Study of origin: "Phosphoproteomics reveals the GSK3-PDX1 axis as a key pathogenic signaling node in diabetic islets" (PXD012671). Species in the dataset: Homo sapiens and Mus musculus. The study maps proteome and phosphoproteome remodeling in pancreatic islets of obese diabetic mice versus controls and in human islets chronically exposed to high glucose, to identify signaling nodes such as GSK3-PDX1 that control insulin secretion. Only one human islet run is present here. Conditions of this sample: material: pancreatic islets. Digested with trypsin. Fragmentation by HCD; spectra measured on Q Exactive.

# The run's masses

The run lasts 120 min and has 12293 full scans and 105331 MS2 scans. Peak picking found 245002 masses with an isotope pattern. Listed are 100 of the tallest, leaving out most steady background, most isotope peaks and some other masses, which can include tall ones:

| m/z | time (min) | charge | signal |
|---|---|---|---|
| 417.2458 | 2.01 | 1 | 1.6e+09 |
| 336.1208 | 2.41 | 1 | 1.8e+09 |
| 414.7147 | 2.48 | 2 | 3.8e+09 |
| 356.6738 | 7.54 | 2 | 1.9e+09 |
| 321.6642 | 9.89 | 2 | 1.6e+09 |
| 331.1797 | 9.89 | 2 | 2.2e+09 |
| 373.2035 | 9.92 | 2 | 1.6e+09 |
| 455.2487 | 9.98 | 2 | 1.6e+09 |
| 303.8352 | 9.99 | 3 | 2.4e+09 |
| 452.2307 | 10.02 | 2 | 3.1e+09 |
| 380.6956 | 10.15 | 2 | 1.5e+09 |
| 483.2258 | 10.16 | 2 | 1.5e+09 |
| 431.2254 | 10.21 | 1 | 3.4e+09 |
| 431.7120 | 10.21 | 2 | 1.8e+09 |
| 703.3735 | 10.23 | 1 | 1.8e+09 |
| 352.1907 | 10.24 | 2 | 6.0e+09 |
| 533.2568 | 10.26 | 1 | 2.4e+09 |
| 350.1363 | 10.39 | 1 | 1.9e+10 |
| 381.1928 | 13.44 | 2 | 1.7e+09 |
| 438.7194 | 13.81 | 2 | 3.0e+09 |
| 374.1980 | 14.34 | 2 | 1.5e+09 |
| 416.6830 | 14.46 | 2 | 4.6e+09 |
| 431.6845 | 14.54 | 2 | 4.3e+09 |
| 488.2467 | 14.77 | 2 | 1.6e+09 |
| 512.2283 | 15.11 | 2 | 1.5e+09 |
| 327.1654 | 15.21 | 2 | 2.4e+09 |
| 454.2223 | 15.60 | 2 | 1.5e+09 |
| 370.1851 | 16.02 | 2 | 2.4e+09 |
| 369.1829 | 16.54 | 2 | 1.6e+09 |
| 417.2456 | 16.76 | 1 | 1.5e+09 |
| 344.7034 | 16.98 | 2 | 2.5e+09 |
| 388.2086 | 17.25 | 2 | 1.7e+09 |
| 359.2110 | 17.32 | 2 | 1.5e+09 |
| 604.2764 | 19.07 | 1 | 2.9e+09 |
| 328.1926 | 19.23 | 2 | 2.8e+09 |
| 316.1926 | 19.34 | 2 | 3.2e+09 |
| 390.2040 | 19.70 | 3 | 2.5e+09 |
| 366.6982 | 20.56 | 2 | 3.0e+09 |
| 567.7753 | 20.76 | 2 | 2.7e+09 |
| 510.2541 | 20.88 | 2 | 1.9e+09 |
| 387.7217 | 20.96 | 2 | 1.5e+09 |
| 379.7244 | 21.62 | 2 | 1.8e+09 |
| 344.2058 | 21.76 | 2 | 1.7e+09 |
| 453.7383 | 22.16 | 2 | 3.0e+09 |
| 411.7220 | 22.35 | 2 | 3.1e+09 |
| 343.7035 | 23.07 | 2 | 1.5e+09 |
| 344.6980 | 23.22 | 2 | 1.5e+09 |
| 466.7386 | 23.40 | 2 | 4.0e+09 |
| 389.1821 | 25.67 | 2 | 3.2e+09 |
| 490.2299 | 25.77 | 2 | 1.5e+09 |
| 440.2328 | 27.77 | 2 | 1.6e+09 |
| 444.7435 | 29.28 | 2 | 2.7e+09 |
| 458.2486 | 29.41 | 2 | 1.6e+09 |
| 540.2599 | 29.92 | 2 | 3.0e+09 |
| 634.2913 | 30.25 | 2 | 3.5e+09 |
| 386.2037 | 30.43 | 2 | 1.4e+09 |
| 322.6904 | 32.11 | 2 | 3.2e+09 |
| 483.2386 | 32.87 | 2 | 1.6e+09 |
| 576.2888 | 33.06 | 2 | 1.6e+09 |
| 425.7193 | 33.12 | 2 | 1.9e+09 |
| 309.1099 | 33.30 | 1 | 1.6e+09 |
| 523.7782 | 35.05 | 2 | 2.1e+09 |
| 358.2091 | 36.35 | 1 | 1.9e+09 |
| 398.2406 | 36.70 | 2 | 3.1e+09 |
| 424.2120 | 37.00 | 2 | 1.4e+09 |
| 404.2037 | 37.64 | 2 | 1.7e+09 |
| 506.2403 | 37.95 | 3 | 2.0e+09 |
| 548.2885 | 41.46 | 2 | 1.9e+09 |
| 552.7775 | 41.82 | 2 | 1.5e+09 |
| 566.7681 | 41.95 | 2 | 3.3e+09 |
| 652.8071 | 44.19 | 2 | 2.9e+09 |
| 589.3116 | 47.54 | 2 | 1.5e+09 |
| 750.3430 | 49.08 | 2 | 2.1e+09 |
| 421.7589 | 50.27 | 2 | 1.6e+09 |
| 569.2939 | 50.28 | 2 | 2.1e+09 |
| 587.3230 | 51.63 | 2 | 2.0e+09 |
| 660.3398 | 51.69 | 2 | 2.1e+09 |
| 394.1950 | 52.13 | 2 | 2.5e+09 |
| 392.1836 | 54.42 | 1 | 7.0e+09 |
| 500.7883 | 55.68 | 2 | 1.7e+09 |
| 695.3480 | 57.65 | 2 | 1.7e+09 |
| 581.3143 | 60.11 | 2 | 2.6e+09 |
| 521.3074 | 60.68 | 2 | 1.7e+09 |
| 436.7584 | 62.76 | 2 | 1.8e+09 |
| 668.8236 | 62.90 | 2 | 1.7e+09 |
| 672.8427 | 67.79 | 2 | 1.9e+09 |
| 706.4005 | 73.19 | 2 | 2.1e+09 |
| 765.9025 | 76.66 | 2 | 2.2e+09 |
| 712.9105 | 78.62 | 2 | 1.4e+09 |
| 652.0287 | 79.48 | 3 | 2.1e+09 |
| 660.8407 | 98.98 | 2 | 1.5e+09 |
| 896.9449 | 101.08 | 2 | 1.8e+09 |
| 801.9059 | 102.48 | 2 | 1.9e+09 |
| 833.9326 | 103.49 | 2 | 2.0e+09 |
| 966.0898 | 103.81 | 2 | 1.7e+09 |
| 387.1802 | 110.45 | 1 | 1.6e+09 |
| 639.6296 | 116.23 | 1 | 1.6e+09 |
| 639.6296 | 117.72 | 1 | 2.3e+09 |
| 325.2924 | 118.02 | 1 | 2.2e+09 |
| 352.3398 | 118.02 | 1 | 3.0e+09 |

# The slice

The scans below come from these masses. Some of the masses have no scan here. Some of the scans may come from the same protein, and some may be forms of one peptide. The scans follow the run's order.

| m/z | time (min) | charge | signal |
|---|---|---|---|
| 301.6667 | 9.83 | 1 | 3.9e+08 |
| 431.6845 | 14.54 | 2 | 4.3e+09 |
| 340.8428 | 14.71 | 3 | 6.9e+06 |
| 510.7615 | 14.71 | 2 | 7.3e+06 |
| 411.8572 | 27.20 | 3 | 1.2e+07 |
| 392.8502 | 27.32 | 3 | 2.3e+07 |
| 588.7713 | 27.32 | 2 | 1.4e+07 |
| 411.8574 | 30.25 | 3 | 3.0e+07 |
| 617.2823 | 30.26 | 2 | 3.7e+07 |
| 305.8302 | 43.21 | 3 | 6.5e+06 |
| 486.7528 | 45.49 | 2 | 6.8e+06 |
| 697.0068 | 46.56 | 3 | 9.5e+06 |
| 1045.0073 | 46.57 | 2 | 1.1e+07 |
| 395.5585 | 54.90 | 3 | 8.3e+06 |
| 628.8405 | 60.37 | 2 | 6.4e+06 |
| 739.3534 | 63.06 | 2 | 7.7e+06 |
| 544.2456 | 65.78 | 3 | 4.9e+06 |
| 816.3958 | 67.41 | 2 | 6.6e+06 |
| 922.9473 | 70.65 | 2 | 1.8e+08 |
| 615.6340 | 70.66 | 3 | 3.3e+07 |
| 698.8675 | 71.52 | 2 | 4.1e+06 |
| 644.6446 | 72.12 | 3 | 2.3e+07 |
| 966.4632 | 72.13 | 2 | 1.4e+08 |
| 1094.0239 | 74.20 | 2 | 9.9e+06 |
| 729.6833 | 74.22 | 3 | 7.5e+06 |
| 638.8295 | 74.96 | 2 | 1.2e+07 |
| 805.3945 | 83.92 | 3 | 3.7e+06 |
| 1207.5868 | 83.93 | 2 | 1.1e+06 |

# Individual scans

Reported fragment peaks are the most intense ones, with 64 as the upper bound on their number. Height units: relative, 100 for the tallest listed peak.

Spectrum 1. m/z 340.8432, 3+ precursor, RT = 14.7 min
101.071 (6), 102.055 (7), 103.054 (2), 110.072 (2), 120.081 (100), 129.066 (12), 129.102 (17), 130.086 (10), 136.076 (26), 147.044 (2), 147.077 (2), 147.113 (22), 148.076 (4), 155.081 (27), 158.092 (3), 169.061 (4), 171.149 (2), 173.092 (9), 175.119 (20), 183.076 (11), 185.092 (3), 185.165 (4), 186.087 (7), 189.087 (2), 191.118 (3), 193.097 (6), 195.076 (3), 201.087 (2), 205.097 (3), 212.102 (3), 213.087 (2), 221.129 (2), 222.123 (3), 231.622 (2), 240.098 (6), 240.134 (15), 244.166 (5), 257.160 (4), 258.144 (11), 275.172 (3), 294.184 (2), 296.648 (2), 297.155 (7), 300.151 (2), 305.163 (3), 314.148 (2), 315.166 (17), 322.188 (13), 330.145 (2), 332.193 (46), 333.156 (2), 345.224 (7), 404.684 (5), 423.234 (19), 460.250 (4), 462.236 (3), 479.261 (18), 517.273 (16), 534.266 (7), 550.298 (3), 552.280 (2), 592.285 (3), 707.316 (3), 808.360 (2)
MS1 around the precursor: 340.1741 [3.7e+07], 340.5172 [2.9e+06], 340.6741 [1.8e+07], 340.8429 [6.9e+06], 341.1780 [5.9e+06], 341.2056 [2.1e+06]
Top hit: LVTDEC(cam)RK
Posterior probability: 90%
From: Cytosolic 5'-nucleotidase 3A (NT5C3A, Q9H0P0)
Interpreted peaks:
102.06 → immonium E
129.10 → y1-18
130.09 → y1-17
147.11 → y1
185.17 → a2
296.65 → y4^2
404.68 → y6^2
592.29 → y4
707.32 → y5
808.36 → y6

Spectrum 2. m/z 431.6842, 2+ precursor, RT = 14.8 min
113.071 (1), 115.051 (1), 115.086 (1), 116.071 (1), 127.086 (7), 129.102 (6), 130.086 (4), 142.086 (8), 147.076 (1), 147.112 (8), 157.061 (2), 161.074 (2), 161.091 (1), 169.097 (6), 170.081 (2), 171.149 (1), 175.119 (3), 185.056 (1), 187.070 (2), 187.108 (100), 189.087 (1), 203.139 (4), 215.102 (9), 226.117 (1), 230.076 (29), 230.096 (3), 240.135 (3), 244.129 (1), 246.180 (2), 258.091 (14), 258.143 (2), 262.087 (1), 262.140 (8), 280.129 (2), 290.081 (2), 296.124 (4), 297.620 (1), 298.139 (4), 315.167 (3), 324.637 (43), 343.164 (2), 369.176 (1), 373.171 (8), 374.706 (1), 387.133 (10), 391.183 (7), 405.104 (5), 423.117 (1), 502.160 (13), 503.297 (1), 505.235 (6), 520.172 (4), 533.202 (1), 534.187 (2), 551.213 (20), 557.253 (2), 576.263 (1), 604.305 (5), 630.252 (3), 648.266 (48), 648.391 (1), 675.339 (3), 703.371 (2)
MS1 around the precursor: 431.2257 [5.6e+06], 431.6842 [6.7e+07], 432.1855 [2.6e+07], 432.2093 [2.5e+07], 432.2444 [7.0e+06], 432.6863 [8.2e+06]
Top hit: DVPC(cam)EDK
Posterior probability: 98%
From: Lithostathine-1-alpha (REG1A, P05451)
Interpreted peaks:
129.10 → y1-18
130.09 → y1-17
147.11 → y1
187.11 → a2
215.10 → b2
230.10 → internal PC(cam)-28
244.13 → y2-18
258.09 → internal PC(cam)
262.09 → internal C(cam)E-28
262.14 → y2
290.08 → internal C(cam)E
324.64 → y5^2
373.17 → y3-18
387.13 → internal PC(cam)E
391.18 → y3
405.10 → internal C(cam)ED
502.16 → internal PC(cam)ED
533.20 → y4-18
534.19 → y4-17
551.21 → y4
630.25 → y5-18
648.27 → y5

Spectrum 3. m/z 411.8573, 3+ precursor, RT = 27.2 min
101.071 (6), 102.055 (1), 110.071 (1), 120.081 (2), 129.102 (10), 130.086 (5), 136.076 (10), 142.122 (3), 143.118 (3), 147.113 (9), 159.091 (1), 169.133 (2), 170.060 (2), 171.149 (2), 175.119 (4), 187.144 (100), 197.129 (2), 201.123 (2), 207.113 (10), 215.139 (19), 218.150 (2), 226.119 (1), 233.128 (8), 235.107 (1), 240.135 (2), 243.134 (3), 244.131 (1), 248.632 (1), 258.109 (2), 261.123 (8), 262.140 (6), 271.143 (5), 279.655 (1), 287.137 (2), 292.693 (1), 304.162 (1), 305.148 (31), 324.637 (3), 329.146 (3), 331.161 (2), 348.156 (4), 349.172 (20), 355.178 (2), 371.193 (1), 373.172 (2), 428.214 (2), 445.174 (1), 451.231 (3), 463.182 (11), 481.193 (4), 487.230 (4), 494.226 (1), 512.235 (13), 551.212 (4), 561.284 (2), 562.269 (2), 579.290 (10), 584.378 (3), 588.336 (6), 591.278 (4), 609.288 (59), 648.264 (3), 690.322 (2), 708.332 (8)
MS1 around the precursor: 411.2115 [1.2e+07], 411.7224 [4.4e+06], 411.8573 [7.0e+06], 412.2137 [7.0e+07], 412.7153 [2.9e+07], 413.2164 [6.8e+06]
Top hit: (cam)-WKDVPC(cam)EDK
Posterior probability: 40%
Also possible: another sequence or form (60%)
From: Lithostathine-1-alpha (REG1A, P05451), if the peptide is right
Interpreted peaks:
102.06 → immonium E
129.10 → y1-18
130.09 → y1-17
147.11 → y1
159.09 → immonium W
244.13 → y2-18
262.14 → y2
324.64 → y5^2
355.18 → b2-17
373.17 → y3-18
487.23 → b3
551.21 → y4
648.26 → y5

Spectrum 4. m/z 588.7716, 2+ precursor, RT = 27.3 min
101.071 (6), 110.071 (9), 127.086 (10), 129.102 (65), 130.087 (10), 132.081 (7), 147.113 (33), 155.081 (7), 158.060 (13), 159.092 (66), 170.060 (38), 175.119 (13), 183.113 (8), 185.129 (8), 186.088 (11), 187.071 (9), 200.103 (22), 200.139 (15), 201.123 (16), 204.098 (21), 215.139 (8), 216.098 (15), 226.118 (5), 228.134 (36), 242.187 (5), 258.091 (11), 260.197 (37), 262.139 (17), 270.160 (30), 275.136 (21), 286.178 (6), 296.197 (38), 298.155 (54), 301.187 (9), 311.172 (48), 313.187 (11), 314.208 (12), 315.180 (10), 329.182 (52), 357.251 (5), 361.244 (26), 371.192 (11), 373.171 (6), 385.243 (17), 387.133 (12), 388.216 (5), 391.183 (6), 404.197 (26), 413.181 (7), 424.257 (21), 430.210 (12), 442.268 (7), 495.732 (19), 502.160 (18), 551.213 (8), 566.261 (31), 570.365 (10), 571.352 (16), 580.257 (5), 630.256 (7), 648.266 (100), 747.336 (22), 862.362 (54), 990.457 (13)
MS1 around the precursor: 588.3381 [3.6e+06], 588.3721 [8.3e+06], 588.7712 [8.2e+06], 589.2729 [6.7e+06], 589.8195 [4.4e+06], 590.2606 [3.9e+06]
Against scan 2, this peptide measures about 314.17 Da heavier. Recurring here: scan 2's y1, y2, y3, y4 and y5.
Top hit: WKDVPC(cam)EDK
Posterior probability: 99%
From: Lithostathine-1-alpha (REG1A, P05451)
Interpreted peaks:
129.10 → y1-18
130.09 → y1-17
147.11 → y1
159.09 → immonium W
262.14 → y2
298.16 → b2-17
315.18 → b2
373.17 → y3-18
387.13 → internal PC(cam)E
391.18 → y3
413.18 → b3-17
430.21 → b3
495.73 → y8^2
502.16 → internal PC(cam)ED
551.21 → y4
580.26 → precursor-17^2
630.26 → y5-18
648.27 → y5
747.34 → y6
862.36 → y7
990.46 → y8

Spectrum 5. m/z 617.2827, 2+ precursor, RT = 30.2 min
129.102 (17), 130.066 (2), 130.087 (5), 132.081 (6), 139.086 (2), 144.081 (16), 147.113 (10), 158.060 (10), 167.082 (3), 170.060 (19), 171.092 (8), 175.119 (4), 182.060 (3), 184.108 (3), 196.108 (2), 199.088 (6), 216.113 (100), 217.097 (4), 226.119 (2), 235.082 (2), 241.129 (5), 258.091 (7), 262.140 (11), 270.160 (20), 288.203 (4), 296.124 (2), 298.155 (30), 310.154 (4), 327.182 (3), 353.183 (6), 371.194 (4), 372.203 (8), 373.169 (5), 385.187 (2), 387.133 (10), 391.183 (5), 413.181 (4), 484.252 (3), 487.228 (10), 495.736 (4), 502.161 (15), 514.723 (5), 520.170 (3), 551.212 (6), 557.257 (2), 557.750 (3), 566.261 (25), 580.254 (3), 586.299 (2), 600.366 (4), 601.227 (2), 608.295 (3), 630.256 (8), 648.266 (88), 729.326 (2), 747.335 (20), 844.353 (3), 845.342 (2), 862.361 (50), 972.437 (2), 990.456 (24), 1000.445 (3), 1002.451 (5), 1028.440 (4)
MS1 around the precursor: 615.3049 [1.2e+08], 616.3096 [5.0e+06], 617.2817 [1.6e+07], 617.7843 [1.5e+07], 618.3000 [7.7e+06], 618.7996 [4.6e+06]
Relative to scan 4, this peptide measures about 57.02 Da heavier. Recurring here: scan 4's y2, y3, y4, y5, y6, y7, y8 and y8^2. Moved by the same mass: scan 4's b2 to 372.20, b3 to 487.23.
Top hit: (cam)-WKDVPC(cam)EDK
Posterior probability: 85%
Also possible: another sequence or form (15%)
From: Lithostathine-1-alpha (REG1A, P05451)
Interpreted peaks:
129.10 → y1-18
130.09 → y1-17
147.11 → y1
216.11 → a1
258.09 → internal PC(cam)
262.14 → y2
372.20 → b2
373.17 → y3-18
387.13 → internal PC(cam)E
391.18 → y3
487.23 → b3
495.74 → y8^2
502.16 → internal PC(cam)ED
551.21 → y4
586.30 → b4
630.26 → y5-18
648.27 → y5
729.33 → y6-18
747.34 → y6
844.35 → y7-18
845.34 → y7-17
862.36 → y7
990.46 → y8

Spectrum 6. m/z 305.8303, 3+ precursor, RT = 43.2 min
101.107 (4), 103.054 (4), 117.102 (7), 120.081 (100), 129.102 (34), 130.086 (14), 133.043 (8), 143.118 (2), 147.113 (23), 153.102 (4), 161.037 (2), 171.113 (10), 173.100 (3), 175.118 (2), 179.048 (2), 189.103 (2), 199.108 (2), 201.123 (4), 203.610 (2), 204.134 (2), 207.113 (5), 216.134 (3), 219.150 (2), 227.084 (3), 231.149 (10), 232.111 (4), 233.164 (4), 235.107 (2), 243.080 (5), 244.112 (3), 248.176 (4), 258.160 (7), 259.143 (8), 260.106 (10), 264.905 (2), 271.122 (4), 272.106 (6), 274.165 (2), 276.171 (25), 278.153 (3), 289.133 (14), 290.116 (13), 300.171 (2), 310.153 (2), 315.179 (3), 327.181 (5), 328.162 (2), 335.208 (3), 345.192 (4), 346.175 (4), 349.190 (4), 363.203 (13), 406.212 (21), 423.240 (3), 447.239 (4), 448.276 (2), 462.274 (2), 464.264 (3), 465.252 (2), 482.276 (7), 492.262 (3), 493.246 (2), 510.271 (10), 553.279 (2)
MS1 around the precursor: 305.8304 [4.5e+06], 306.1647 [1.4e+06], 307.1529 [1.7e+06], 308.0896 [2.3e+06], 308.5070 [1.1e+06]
Top hit: KFSFVC(cam)K
Posterior probability: 80%
Also possible: another sequence or form (20%)
From: Lithostathine-1-alpha (REG1A, P05451) (or a close relative), if the peptide is right
Interpreted peaks:
101.11 → a1
120.08 → immonium F
129.10 → y1-18
130.09 → y1-17
133.04 → immonium C(cam)
147.11 → y1
173.10 → b3-18^2
203.61 → y3^2
207.11 → internal FS-28
232.11 → internal VC(cam)-28
235.11 → internal FS
248.18 → a2
258.16 → b2-18
259.14 → b2-17
260.11 → internal VC(cam)
276.17 → b2
289.13 → y2-18
290.12 → y2-17
335.21 → a3
345.19 → b3-18
346.18 → b3-17
363.20 → b3
406.21 → y3
482.28 → a4
492.26 → b4-18
493.25 → b4-17
510.27 → b4
553.28 → y4

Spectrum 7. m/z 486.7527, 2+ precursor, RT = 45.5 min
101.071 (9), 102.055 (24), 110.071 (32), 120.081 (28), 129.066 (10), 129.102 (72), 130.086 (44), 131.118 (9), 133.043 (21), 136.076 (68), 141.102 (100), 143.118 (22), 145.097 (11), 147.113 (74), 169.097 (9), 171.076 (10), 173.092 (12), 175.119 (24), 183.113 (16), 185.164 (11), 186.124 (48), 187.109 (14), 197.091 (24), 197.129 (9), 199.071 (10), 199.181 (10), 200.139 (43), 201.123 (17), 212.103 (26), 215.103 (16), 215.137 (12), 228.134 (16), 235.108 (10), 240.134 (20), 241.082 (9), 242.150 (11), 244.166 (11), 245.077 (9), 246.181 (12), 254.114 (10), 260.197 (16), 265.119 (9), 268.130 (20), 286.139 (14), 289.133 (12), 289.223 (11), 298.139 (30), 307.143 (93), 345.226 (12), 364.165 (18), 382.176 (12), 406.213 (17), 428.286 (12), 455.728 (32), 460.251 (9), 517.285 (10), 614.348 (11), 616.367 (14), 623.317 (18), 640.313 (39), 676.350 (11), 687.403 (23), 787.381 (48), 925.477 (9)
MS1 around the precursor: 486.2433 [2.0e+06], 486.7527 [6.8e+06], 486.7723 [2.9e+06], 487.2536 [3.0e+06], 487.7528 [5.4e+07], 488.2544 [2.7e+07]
Top hit: (cam)-KFSFVC(cam)K
Posterior probability: 85%
Also possible: another sequence or form (15%)
From: Lithostathine-1-alpha (REG1A, P05451) (or a close relative)
Interpreted peaks:
120.08 → immonium F
129.10 → y1-18
130.09 → y1-17
133.04 → immonium C(cam)
147.11 → y1
186.12 → b1
289.13 → y2-18
307.14 → y2
364.17 → internal FSF-18
382.18 → internal FSF
406.21 → y3
640.31 → y5
787.38 → y6

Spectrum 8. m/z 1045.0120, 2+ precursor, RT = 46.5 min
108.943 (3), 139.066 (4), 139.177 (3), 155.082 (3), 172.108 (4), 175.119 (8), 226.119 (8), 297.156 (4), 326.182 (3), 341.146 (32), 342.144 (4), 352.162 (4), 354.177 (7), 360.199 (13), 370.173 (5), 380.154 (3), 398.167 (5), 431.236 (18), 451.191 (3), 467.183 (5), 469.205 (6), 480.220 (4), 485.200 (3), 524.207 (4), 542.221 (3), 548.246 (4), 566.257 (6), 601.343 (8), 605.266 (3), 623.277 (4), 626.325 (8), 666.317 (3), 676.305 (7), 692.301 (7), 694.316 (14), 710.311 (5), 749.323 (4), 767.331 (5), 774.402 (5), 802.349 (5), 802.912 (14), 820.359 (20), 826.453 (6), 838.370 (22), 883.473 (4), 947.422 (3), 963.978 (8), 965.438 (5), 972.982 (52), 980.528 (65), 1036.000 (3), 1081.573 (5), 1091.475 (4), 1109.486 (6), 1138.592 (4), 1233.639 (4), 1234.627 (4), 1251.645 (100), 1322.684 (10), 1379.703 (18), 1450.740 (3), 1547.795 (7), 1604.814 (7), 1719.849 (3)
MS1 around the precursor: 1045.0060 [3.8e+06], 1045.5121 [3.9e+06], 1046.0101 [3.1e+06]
Top hit: GSPGADGPAGSPGTPGPQGIAGQR
Posterior probability: 99%
From: Collagen alpha-1(I) chain (Col1a1, P11087, Mus musculus)
Interpreted peaks:
155.08 → internal PG
175.12 → y1
226.12 → internal PQ
341.15 → internal PGAD
352.16 → b5-18
360.20 → y3
370.17 → b5
398.17 → internal PGADG
431.24 → y4
485.20 → b6
524.21 → b7-18
542.22 → b7
601.34 → y6
692.30 → b9-18
710.31 → b9
749.32 → b10-18
767.33 → b10
774.40 → y17^2
802.91 → y18^2
826.45 → y8
883.47 → y9
963.98 → y22-18^2
972.98 → y22^2
980.53 → y10
1036.00 → precursor-18^2
1081.57 → y11
1091.48 → b14-18
1109.49 → b14
1138.59 → y12
1322.68 → y14
1379.70 → y15
1450.74 → y16
1547.80 → y17
1604.81 → y18
1719.85 → y19

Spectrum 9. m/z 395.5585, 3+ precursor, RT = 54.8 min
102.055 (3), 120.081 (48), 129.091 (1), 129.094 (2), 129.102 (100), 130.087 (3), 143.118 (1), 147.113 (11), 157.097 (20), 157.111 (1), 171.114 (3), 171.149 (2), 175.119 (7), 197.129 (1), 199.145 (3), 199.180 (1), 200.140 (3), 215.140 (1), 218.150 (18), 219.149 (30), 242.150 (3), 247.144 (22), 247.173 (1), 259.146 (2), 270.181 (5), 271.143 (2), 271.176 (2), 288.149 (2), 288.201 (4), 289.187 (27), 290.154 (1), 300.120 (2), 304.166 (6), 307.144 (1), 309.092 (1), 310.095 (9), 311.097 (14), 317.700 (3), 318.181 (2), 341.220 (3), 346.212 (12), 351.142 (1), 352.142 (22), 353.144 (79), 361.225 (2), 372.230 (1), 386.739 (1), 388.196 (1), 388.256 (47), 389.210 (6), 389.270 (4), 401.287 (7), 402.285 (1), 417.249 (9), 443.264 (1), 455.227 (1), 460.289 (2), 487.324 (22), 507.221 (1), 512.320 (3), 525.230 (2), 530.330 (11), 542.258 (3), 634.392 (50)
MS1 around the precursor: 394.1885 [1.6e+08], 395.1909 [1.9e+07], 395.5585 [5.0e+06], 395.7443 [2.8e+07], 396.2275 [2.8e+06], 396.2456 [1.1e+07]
Top hit: no peptide assigned
Seems to contain ions of: GVFVVAAK, 2+, precursor 395.74. Ions: y1 147.11, b2 157.10, y2 218.15, y3 289.19, b3 304.17, y4 388.26, y5 487.32, y6 634.39

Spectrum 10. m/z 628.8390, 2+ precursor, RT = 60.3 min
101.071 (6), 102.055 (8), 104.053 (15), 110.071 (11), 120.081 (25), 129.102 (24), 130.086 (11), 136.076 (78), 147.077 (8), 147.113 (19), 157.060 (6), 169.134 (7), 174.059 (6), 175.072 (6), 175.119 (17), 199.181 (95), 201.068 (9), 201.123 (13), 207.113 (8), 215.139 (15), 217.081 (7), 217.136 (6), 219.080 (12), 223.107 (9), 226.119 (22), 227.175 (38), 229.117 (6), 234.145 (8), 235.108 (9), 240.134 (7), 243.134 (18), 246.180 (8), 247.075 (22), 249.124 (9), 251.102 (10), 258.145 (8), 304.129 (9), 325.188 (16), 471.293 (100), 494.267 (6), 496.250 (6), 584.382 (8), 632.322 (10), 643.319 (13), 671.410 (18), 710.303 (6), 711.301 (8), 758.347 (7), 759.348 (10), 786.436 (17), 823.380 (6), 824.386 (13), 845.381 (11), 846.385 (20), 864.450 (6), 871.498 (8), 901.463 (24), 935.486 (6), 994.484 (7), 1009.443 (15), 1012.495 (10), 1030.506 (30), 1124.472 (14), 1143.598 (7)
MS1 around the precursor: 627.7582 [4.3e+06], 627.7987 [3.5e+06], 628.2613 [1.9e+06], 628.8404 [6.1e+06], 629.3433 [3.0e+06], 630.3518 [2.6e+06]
Top hit: ILEDN(deam)SIPQVK
Posterior probability: 99%
From: Pyruvate dehydrogenase E1 component subunit beta, mitochondrial (PDHB, P11177)
Interpreted peaks:
101.07 → immonium Q
102.06 → immonium E
129.10 → y1-18
130.09 → y1-17
147.11 → y1
199.18 → a2
227.18 → b2
246.18 → y2
325.19 → internal PQV
471.29 → y4
584.38 → y5
671.41 → y6
786.44 → y7
901.46 → y8
1012.50 → y9-18
1030.51 → y9
1143.60 → y10

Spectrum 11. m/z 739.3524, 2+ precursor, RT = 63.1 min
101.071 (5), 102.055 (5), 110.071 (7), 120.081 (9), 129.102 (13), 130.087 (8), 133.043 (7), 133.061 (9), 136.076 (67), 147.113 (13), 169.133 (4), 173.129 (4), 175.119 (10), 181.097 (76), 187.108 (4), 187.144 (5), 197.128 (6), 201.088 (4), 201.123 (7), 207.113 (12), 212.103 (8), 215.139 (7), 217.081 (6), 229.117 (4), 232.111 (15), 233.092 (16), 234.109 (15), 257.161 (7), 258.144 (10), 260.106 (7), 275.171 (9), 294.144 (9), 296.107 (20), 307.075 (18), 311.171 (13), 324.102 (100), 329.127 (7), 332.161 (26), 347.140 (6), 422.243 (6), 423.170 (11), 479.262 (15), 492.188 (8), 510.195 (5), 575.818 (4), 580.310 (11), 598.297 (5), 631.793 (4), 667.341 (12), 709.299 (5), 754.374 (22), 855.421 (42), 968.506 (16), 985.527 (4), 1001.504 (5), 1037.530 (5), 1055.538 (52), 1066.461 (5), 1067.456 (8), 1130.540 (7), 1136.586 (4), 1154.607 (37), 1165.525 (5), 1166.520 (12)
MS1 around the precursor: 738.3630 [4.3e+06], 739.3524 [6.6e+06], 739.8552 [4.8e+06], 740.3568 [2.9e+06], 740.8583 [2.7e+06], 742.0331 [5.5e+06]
Top hit: YC(cam)VSLTSSTGFQK
Posterior probability: 99%
From: Lithostathine-1-alpha (REG1A, P05451)
Interpreted peaks:
101.07 → immonium Q
120.08 → immonium F
129.10 → y1-18
130.09 → y1-17
133.04 → immonium C(cam)
136.08 → immonium Y
147.11 → y1
173.13 → internal SL-28
187.11 → internal VS
187.14 → internal LT-28
197.13 → internal LT-18
201.12 → internal SL
215.14 → internal LT
232.11 → internal C(cam)V-28
257.16 → y2-18
258.14 → y2-17
260.11 → internal C(cam)V
275.17 → y2
296.11 → a2
324.10 → b2
329.13 → internal C(cam)VS-18
347.14 → internal C(cam)VS
422.24 → y3
423.17 → b3
479.26 → y4
492.19 → b4-18
580.31 → y5
667.34 → y6
754.37 → y7
855.42 → y8
968.51 → y9
1037.53 → y10-18
1055.54 → y10
1136.59 → y11-18
1154.61 → y11

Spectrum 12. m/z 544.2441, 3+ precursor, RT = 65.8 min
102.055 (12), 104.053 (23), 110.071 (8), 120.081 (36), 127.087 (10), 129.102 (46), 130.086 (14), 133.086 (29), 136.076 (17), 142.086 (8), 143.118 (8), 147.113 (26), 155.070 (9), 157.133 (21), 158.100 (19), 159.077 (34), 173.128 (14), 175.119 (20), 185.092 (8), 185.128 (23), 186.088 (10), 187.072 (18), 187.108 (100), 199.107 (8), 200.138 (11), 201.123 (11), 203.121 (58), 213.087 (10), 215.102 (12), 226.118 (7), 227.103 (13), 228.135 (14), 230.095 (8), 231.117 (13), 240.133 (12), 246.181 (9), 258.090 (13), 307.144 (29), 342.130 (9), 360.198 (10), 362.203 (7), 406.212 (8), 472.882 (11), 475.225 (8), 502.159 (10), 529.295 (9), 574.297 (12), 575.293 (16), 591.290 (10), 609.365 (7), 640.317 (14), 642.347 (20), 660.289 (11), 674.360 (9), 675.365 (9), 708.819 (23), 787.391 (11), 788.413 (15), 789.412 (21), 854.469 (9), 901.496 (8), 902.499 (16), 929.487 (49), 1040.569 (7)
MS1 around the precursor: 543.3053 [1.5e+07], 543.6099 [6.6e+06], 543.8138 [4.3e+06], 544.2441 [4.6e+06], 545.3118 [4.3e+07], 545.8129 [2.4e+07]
Relative to scan 7, this peptide measures about 658.22 Da heavier. Shared peaks include that scan's y1, y2, y3, y5 and y6.
Top hit: DVPC(cam)EDKFSFVC(cam)K
Posterior probability: 99%
From: Lithostathine-1-alpha (REG1A, P05451)
Interpreted peaks:
102.06 → immonium E
120.08 → immonium F
129.10 → y1-18
130.09 → y1-17
147.11 → y1
187.11 → a2
215.10 → b2
307.14 → y2
406.21 → y3
472.88 → y11^3
502.16 → internal PC(cam)ED
640.32 → y5
660.29 → y10^2
708.82 → y11^2
787.39 → y6

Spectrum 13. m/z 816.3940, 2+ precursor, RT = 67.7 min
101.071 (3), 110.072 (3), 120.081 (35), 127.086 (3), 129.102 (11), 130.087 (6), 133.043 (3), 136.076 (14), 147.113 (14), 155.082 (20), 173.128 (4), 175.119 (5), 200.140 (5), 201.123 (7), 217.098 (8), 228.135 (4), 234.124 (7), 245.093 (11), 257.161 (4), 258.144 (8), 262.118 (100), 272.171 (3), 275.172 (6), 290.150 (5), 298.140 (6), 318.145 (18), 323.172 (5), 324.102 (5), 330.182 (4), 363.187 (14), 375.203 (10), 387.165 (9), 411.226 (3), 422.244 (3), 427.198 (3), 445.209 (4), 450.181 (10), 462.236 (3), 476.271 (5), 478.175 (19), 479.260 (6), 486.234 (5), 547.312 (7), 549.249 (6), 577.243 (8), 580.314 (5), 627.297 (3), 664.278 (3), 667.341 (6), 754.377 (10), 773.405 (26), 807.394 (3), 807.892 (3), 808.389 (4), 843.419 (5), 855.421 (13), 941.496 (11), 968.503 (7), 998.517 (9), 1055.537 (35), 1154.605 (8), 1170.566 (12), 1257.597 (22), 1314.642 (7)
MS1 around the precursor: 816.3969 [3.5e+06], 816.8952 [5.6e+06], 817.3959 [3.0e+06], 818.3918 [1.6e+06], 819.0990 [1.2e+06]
Against scan 11, the neutral mass is about 154.08 Da heavier. Recurring here: scan 11's y4, y5, y6, y7, y8, y9, y10 and y11. Moved by the same mass: that scan's b2 to 478.18 (b4 here), b3 to 577.24 (b5 here).
Top hit: PGYC(cam)VSLTSSTGFQK
Posterior probability: 99%
From: Lithostathine-1-alpha (REG1A, P05451)
Interpreted peaks:
101.07 → immonium Q
120.08 → immonium F
127.09 → a2
129.10 → y1-18
130.09 → y1-17
133.04 → immonium C(cam)
136.08 → immonium Y
147.11 → y1
155.08 → b2
173.13 → internal SL-28
201.12 → internal SL
257.16 → y2-18
258.14 → y2-17
275.17 → y2
290.15 → a3
318.15 → b3
324.10 → internal YC(cam)
422.24 → y3
450.18 → a4
462.24 → y4-17
478.18 → b4
479.26 → y4
549.25 → a5
577.24 → b5
580.31 → y5
664.28 → b6
667.34 → y6
754.38 → y7
855.42 → y8
968.50 → y9
1055.54 → y10
1154.61 → y11
1314.64 → y12

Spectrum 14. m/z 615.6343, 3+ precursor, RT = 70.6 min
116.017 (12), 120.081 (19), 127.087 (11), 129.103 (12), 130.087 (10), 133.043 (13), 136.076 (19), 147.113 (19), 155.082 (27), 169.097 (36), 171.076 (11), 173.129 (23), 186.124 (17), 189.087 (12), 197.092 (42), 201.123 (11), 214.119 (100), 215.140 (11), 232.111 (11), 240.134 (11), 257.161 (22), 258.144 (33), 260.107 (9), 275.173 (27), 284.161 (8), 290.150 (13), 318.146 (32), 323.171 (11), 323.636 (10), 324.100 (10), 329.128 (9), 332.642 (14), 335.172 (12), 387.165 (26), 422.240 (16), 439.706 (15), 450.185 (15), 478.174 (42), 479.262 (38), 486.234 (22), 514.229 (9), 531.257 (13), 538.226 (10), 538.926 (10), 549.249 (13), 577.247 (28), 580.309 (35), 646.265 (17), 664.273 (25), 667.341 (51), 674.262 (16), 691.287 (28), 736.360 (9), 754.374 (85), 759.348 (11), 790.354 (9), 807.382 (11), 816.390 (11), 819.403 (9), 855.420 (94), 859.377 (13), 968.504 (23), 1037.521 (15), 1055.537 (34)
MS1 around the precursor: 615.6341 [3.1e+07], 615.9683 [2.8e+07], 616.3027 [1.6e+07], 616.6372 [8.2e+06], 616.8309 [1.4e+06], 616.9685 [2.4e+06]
Against scan 13, this peptide measures about 213.11 Da heavier. The peaks in common include that scan's y3, y4, y5, y6, y7, y8, y9 and y10. Moved by the same mass: that scan's b3 to 531.26 (b5 here), b4 to 691.29 (b6 here), b5 to 790.35 (b7 here).
Top hit: VNPGYC(cam)VSLTSSTGFQK
Posterior probability: 99%
From: Lithostathine-1-alpha (REG1A, P05451)
Interpreted peaks:
120.08 → immonium F
127.09 → internal PG-28
129.10 → y1-18
130.09 → y1-17
133.04 → immonium C(cam)
136.08 → immonium Y
147.11 → y1
155.08 → internal PG
171.08 → internal TS-18
173.13 → internal SL-28
186.12 → a2
189.09 → internal TS
197.09 → b2-17
201.12 → internal SL
214.12 → b2
215.14 → internal LT
232.11 → internal C(cam)V-28
240.13 → y4^2
257.16 → y2-18
258.14 → y2-17
260.11 → internal C(cam)V
275.17 → y2
318.15 → internal PGY
324.10 → internal YC(cam)
422.24 → y3
478.17 → internal PGYC(cam)
479.26 → y4
514.23 → b5-17
531.26 → b5
577.25 → internal PGYC(cam)V
580.31 → y5
664.27 → internal PGYC(cam)VS
667.34 → y6
674.26 → b6-17
691.29 → b6
736.36 → y7-18
754.37 → y7
759.35 → y14-17^2
790.35 → b7
807.38 → y15-18^2
816.39 → y15^2
855.42 → y8
859.38 → b8-18
968.50 → y9
1037.52 → y10-18
1055.54 → y10

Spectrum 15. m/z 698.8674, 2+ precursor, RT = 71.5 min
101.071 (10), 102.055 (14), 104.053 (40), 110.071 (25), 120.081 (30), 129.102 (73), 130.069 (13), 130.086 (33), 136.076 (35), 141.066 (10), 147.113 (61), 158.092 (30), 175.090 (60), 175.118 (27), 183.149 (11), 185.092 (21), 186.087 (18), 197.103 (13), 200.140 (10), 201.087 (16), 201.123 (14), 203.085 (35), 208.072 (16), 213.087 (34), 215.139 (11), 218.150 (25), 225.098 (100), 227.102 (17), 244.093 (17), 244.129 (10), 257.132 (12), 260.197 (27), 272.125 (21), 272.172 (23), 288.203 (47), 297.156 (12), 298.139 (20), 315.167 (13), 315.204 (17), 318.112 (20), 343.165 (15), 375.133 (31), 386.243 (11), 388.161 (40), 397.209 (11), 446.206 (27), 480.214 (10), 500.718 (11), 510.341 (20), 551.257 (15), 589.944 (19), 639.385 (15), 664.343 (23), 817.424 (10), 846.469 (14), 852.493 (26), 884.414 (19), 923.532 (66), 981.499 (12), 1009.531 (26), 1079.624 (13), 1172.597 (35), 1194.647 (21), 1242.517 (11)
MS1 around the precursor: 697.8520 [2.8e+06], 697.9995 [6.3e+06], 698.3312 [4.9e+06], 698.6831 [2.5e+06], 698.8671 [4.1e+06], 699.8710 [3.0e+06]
Top hit: MADGVANVEHILK
Posterior probability: 99%
From: Cytosolic 5'-nucleotidase 3A (NT5C3A, Q9H0P0)
Interpreted peaks:
102.06 → immonium E
104.05 → immonium M
110.07 → immonium H
129.10 → y1-18
130.09 → y1-17
147.11 → y1
175.09 → a2
203.09 → b2
244.09 → internal ADG
260.20 → y2
272.13 → internal DGV
318.11 → b3
375.13 → b4
510.34 → y4
639.39 → y5
852.49 → y7
923.53 → y8
1079.62 → y10
1194.65 → y11

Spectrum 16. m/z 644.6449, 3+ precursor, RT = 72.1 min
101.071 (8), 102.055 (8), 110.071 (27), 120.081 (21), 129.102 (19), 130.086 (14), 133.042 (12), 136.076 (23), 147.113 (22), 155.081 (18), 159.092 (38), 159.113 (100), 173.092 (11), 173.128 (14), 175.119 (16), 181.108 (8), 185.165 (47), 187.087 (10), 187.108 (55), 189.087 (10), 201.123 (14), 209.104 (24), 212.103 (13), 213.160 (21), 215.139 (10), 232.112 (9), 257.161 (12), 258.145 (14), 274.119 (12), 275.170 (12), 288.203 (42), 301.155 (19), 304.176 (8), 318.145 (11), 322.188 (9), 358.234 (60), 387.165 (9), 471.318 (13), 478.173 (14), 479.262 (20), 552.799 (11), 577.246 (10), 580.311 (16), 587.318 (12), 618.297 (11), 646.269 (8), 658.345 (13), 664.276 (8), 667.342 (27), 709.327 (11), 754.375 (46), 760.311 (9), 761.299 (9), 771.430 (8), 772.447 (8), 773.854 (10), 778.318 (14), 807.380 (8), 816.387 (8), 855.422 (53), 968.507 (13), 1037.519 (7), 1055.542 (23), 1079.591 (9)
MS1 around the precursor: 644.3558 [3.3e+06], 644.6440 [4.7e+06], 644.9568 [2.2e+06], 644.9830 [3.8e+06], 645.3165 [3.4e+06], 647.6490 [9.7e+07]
Compared with scan 14, the neutral mass is about 87.03 Da heavier. The peaks in common include that scan's y4, y5, y6, y7, y8, y9, y10 and y15^2. Moved by the same mass: scan 14's b2 to 301.16 (b3 here), b5 to 618.30 (b6 here), b6 to 778.32 (b7 here).
Top hit: SVNPGYC(cam)VSLTSSTGFQK
Posterior probability: 99%
From: Lithostathine-1-alpha (REG1A, P05451)
Interpreted peaks:
101.07 → immonium Q
120.08 → immonium F
129.10 → y1-18
130.09 → y1-17
133.04 → immonium C(cam)
136.08 → immonium Y
147.11 → y1
155.08 → internal PG
159.11 → a2
173.13 → internal SL-28
187.11 → b2
189.09 → internal TS
201.12 → internal SL
212.10 → internal NP
215.14 → internal LT
257.16 → y2-18
258.15 → y2-17
275.17 → y2
301.16 → b3
318.15 → internal PGY
478.17 → internal PGYC(cam)
479.26 → y4
577.25 → internal PGYC(cam)V
580.31 → y5
618.30 → b6
664.28 → internal PGYC(cam)VS
667.34 → y6
754.38 → y7
760.31 → b7-18
761.30 → b7-17
778.32 → b7
807.38 → y15-18^2
816.39 → y15^2
855.42 → y8
968.51 → y9
1037.52 → y10-18
1055.54 → y10

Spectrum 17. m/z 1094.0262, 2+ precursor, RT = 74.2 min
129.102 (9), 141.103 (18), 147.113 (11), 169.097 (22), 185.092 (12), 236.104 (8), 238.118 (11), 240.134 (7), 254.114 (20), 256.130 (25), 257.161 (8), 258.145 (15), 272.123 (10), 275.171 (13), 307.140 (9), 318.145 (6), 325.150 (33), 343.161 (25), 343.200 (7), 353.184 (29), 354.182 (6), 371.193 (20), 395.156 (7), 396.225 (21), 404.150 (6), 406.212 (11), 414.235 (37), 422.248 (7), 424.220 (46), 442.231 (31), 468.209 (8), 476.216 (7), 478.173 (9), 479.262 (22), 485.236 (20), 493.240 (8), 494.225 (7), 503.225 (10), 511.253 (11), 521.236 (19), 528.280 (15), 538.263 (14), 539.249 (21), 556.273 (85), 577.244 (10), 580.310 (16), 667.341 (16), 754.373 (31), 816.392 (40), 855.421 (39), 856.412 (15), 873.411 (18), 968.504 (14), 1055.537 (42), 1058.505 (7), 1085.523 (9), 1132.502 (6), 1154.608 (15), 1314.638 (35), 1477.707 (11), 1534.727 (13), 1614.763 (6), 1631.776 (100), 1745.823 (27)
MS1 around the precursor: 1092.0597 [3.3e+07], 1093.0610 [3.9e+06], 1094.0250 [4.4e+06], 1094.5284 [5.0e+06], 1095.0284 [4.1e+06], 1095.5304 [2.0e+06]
Compared with scan 16, this peptide measures about 255.12 Da heavier. Recurring here: scan 16's y4, y5, y6, y7, y8, y9, y10 and y15^2. Shifted by that mass: that scan's b2 to 442.23 (b5 here), b3 to 556.27 (b6 here), b6 to 873.41 (b9 here).
Top hit: APSSVNPGYC(cam)VSLTSSTGFQK
Posterior probability: 99%
From: Lithostathine-1-alpha (REG1A, P05451)
Interpreted peaks:
129.10 → y1-18
141.10 → a2
147.11 → y1
169.10 → b2
185.09 → internal PS
238.12 → b3-18
254.11 → internal PSS-18
256.13 → b3
257.16 → y2-18
258.15 → y2-17
272.12 → internal PSS
275.17 → y2
318.15 → internal PGY
325.15 → b4-18
343.16 → b4
371.19 → internal PSSV
414.24 → a5
424.22 → b5-18
442.23 → b5
478.17 → internal PGYC(cam)
479.26 → y4
485.24 → internal PSSVN
528.28 → a6
538.26 → b6-18
539.25 → b6-17
556.27 → b6
577.24 → internal PGYC(cam)V
580.31 → y5
667.34 → y6
754.37 → y7
816.39 → y15^2
855.42 → y8
873.41 → b9
968.50 → y9
1055.54 → y10
1058.51 → y20^2
1132.50 → b11
1154.61 → y11
1314.64 → y12
1477.71 → y13
1534.73 → y14
1614.76 → y15-17
1631.78 → y15
1745.82 → y16

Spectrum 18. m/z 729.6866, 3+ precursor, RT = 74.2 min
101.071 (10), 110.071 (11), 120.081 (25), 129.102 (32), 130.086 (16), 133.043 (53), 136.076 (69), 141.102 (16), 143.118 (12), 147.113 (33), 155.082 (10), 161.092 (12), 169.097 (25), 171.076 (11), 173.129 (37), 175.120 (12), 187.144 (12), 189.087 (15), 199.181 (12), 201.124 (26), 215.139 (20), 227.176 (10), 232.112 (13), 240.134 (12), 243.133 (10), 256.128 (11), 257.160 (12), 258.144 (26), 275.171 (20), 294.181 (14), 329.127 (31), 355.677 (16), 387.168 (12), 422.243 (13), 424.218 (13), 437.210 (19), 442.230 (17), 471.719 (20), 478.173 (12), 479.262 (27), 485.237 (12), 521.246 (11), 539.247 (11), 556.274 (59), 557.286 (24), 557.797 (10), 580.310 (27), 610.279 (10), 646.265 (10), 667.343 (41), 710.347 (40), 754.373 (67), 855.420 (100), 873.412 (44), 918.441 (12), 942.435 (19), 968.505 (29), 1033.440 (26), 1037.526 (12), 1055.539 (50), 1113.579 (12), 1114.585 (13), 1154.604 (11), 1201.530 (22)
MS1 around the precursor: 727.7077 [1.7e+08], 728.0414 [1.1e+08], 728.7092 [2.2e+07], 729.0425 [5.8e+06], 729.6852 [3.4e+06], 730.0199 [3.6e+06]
Same neutral mass as scan 17, in a different charge state and at about the same time. The peaks in common include that scan's y4, y5, y6, y7, y8, y9, y10 and y11.
Top hit: APSSVNPGYC(cam)VSLTSSTGFQK
Posterior probability: 95%
From: Lithostathine-1-alpha (REG1A, P05451)
Interpreted peaks:
101.07 → immonium Q
120.08 → immonium F
129.10 → y1-18
130.09 → y1-17
133.04 → immonium C(cam)
136.08 → immonium Y
141.10 → a2
147.11 → y1
155.08 → internal PG
161.09 → internal TS-28
169.10 → b2
171.08 → internal TS-18
173.13 → internal SL-28
187.14 → internal LT-28
189.09 → internal TS
201.12 → internal SL
215.14 → internal LT
240.13 → y4^2
256.13 → b3
257.16 → y2-18
258.14 → y2-17
275.17 → y2
422.24 → y3
424.22 → b5-18
442.23 → b5
478.17 → internal PGYC(cam)
479.26 → y4
485.24 → internal PSSVN
539.25 → b6-17
556.27 → b6
580.31 → y5
667.34 → y6
710.35 → b8
754.37 → y7
855.42 → y8
873.41 → b9
968.51 → y9
1033.44 → b10
1037.53 → y10-18
1055.54 → y10
1154.60 → y11
1201.53 → b12-18

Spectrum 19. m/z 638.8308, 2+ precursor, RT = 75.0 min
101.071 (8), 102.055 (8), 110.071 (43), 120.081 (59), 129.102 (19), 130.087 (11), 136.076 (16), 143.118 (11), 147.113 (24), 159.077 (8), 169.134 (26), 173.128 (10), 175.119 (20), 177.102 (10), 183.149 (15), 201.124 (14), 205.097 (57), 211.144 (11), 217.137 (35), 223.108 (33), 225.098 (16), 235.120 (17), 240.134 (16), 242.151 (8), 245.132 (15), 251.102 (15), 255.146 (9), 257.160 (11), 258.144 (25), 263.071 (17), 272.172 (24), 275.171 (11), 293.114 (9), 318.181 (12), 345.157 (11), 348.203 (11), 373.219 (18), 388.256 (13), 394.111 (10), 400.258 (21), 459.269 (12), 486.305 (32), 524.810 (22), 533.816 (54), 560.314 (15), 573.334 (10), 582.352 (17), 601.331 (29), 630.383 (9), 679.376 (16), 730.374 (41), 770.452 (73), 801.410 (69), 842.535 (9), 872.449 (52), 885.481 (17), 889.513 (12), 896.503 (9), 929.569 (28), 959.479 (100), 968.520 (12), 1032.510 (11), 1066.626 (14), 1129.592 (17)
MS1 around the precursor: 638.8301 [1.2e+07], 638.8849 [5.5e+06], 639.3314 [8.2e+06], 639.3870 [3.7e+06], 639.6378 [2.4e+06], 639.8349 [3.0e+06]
Top hit: FGLSAAEDITPR
Posterior probability: 99%
From: Protein PAXX (PAXX, Q9BUH6)
Interpreted peaks:
102.06 → immonium E
120.08 → immonium F
175.12 → y1
177.10 → a2
205.10 → b2
240.13 → internal GLS-18
255.15 → y2-17
258.14 → internal GLS
272.17 → y2
318.18 → b3
373.22 → y3
486.31 → y4
601.33 → y5
730.37 → y6
801.41 → y7
872.45 → y8
959.48 → y9
1129.59 → y11
Likely interfering peptide: LPHSVLLEIQK, 2+, precursor 638.89. Ions: y1 147.11, b2 211.14, y2 275.17, b3 348.20, y3 388.26, y5 630.38, y7 842.54, b8 889.51, y8 929.57, y9 1066.63

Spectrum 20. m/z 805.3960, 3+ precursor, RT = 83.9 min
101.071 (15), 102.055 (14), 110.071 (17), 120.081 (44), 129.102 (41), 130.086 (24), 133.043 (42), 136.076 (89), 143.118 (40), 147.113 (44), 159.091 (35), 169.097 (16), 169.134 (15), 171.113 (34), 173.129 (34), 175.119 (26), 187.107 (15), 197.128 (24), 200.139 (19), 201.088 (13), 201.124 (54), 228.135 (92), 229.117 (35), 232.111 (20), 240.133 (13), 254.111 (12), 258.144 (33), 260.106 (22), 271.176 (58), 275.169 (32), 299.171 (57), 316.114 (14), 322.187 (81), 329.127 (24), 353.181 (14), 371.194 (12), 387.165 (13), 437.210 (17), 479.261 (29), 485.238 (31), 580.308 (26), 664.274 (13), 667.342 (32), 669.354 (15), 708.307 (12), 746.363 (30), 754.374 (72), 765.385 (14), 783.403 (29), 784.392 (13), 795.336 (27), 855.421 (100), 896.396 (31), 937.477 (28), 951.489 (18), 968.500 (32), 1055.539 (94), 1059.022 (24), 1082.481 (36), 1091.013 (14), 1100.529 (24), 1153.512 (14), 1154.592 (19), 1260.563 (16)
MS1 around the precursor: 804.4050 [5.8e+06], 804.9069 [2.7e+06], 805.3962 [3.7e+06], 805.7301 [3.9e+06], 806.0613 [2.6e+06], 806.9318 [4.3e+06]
Against scan 18, this peptide measures about 227.13 Da heavier. Recurring here: scan 18's y4^2, y5, y6, y7, y8, y9, y10 and y11. Shifted by that mass: that scan's b5 to 669.35 (b8 here), b6 to 783.40 (b9 here), b8 to 937.48 (b11 here), b9 to 1100.53 (b12 here), b10 to 1260.56 (b13 here).
Top hit: GIGAPSSVNPGYC(cam)VSLTSSTGFQK
Posterior probability: 99%
From: Lithostathine-1-alpha (REG1A, P05451)
Interpreted peaks:
101.07 → immonium Q
120.08 → immonium F
129.10 → y1-18
130.09 → y1-17
133.04 → immonium C(cam)
136.08 → immonium Y
143.12 → a2
147.11 → y1
169.10 → internal AP
171.11 → b2
173.13 → internal SL-28
187.11 → internal SV
200.14 → a3
201.12 → internal SL
228.14 → b3
232.11 → internal C(cam)V-28
240.13 → y4^2
258.14 → y2-17
260.11 → internal C(cam)V
271.18 → a4
275.17 → y2
299.17 → b4
371.19 → internal PSSV
479.26 → y4
485.24 → internal PSSVN
580.31 → y5
664.27 → internal PGYC(cam)VS
667.34 → y6
669.35 → b8
754.37 → y7
765.39 → b9-18
783.40 → b9
855.42 → y8
937.48 → b11
951.49 → y9-17
968.50 → y9
1055.54 → y10
1100.53 → b12
1154.59 → y11
1260.56 → b13

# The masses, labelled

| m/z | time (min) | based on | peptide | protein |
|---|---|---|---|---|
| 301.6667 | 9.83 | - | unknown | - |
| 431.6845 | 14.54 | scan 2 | DVPC(cam)EDK | REG1A |
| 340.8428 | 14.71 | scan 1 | LVTDEC(cam)RK | NT5C3A |
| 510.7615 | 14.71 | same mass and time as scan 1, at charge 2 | LVTDEC(cam)RK | NT5C3A |
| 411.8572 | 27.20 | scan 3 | (cam)-WKDVPC(cam)EDK (only a guess) | REG1A, if the peptide is right |
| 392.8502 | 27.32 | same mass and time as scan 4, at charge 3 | WKDVPC(cam)EDK | REG1A |
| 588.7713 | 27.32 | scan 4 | WKDVPC(cam)EDK | REG1A |
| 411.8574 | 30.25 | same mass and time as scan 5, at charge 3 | (cam)-WKDVPC(cam)EDK | REG1A |
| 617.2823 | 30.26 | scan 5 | (cam)-WKDVPC(cam)EDK | REG1A |
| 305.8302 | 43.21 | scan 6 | KFSFVC(cam)K (uncertain) | REG1A (or a close relative), if the peptide is right |
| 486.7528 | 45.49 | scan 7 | (cam)-KFSFVC(cam)K | REG1A (or a close relative) |
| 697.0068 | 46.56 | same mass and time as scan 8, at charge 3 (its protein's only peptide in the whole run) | GSPGADGPAGSPGTPGPQGIAGQR | Col1a1 (rests on one peptide) |
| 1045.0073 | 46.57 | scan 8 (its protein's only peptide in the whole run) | GSPGADGPAGSPGTPGPQGIAGQR | Col1a1 (rests on one peptide) |
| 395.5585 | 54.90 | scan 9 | unknown | - |
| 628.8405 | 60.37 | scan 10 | ILEDN(deam)SIPQVK | PDHB |
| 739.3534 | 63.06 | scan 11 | YC(cam)VSLTSSTGFQK | REG1A |
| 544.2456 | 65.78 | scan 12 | DVPC(cam)EDKFSFVC(cam)K | REG1A |
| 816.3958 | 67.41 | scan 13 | PGYC(cam)VSLTSSTGFQK | REG1A |
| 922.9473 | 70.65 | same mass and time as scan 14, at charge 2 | VNPGYC(cam)VSLTSSTGFQK | REG1A |
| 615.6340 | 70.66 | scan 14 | VNPGYC(cam)VSLTSSTGFQK | REG1A |
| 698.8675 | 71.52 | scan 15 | MADGVANVEHILK | NT5C3A |
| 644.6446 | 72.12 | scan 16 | SVNPGYC(cam)VSLTSSTGFQK | REG1A |
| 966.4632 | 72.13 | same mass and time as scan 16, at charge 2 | SVNPGYC(cam)VSLTSSTGFQK | REG1A |
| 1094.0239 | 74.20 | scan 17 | APSSVNPGYC(cam)VSLTSSTGFQK | REG1A |
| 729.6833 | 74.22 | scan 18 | APSSVNPGYC(cam)VSLTSSTGFQK | REG1A |
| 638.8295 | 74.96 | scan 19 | FGLSAAEDITPR | PAXX |
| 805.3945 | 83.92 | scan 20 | GIGAPSSVNPGYC(cam)VSLTSSTGFQK | REG1A |
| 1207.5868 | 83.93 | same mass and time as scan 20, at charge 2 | GIGAPSSVNPGYC(cam)VSLTSSTGFQK | REG1A |

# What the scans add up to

- Scans 1 and 15: 2 peptides of Cytosolic 5'-nucleotidase 3A (NT5C3A, Q9H0P0). These scans cover residues 115-122 and 284-296 of its 336 residues.
- Scans 2, 4, 5, 7, 11, 12, 13, 14, 16, 17, 18 and 20: 10 peptides of Lithostathine-1-alpha (REG1A, P05451). These scans cover residues 125-163 of its 166 residues. 1 of the peptides could also come from a close relative. Scans 3 and 6 may belong here too.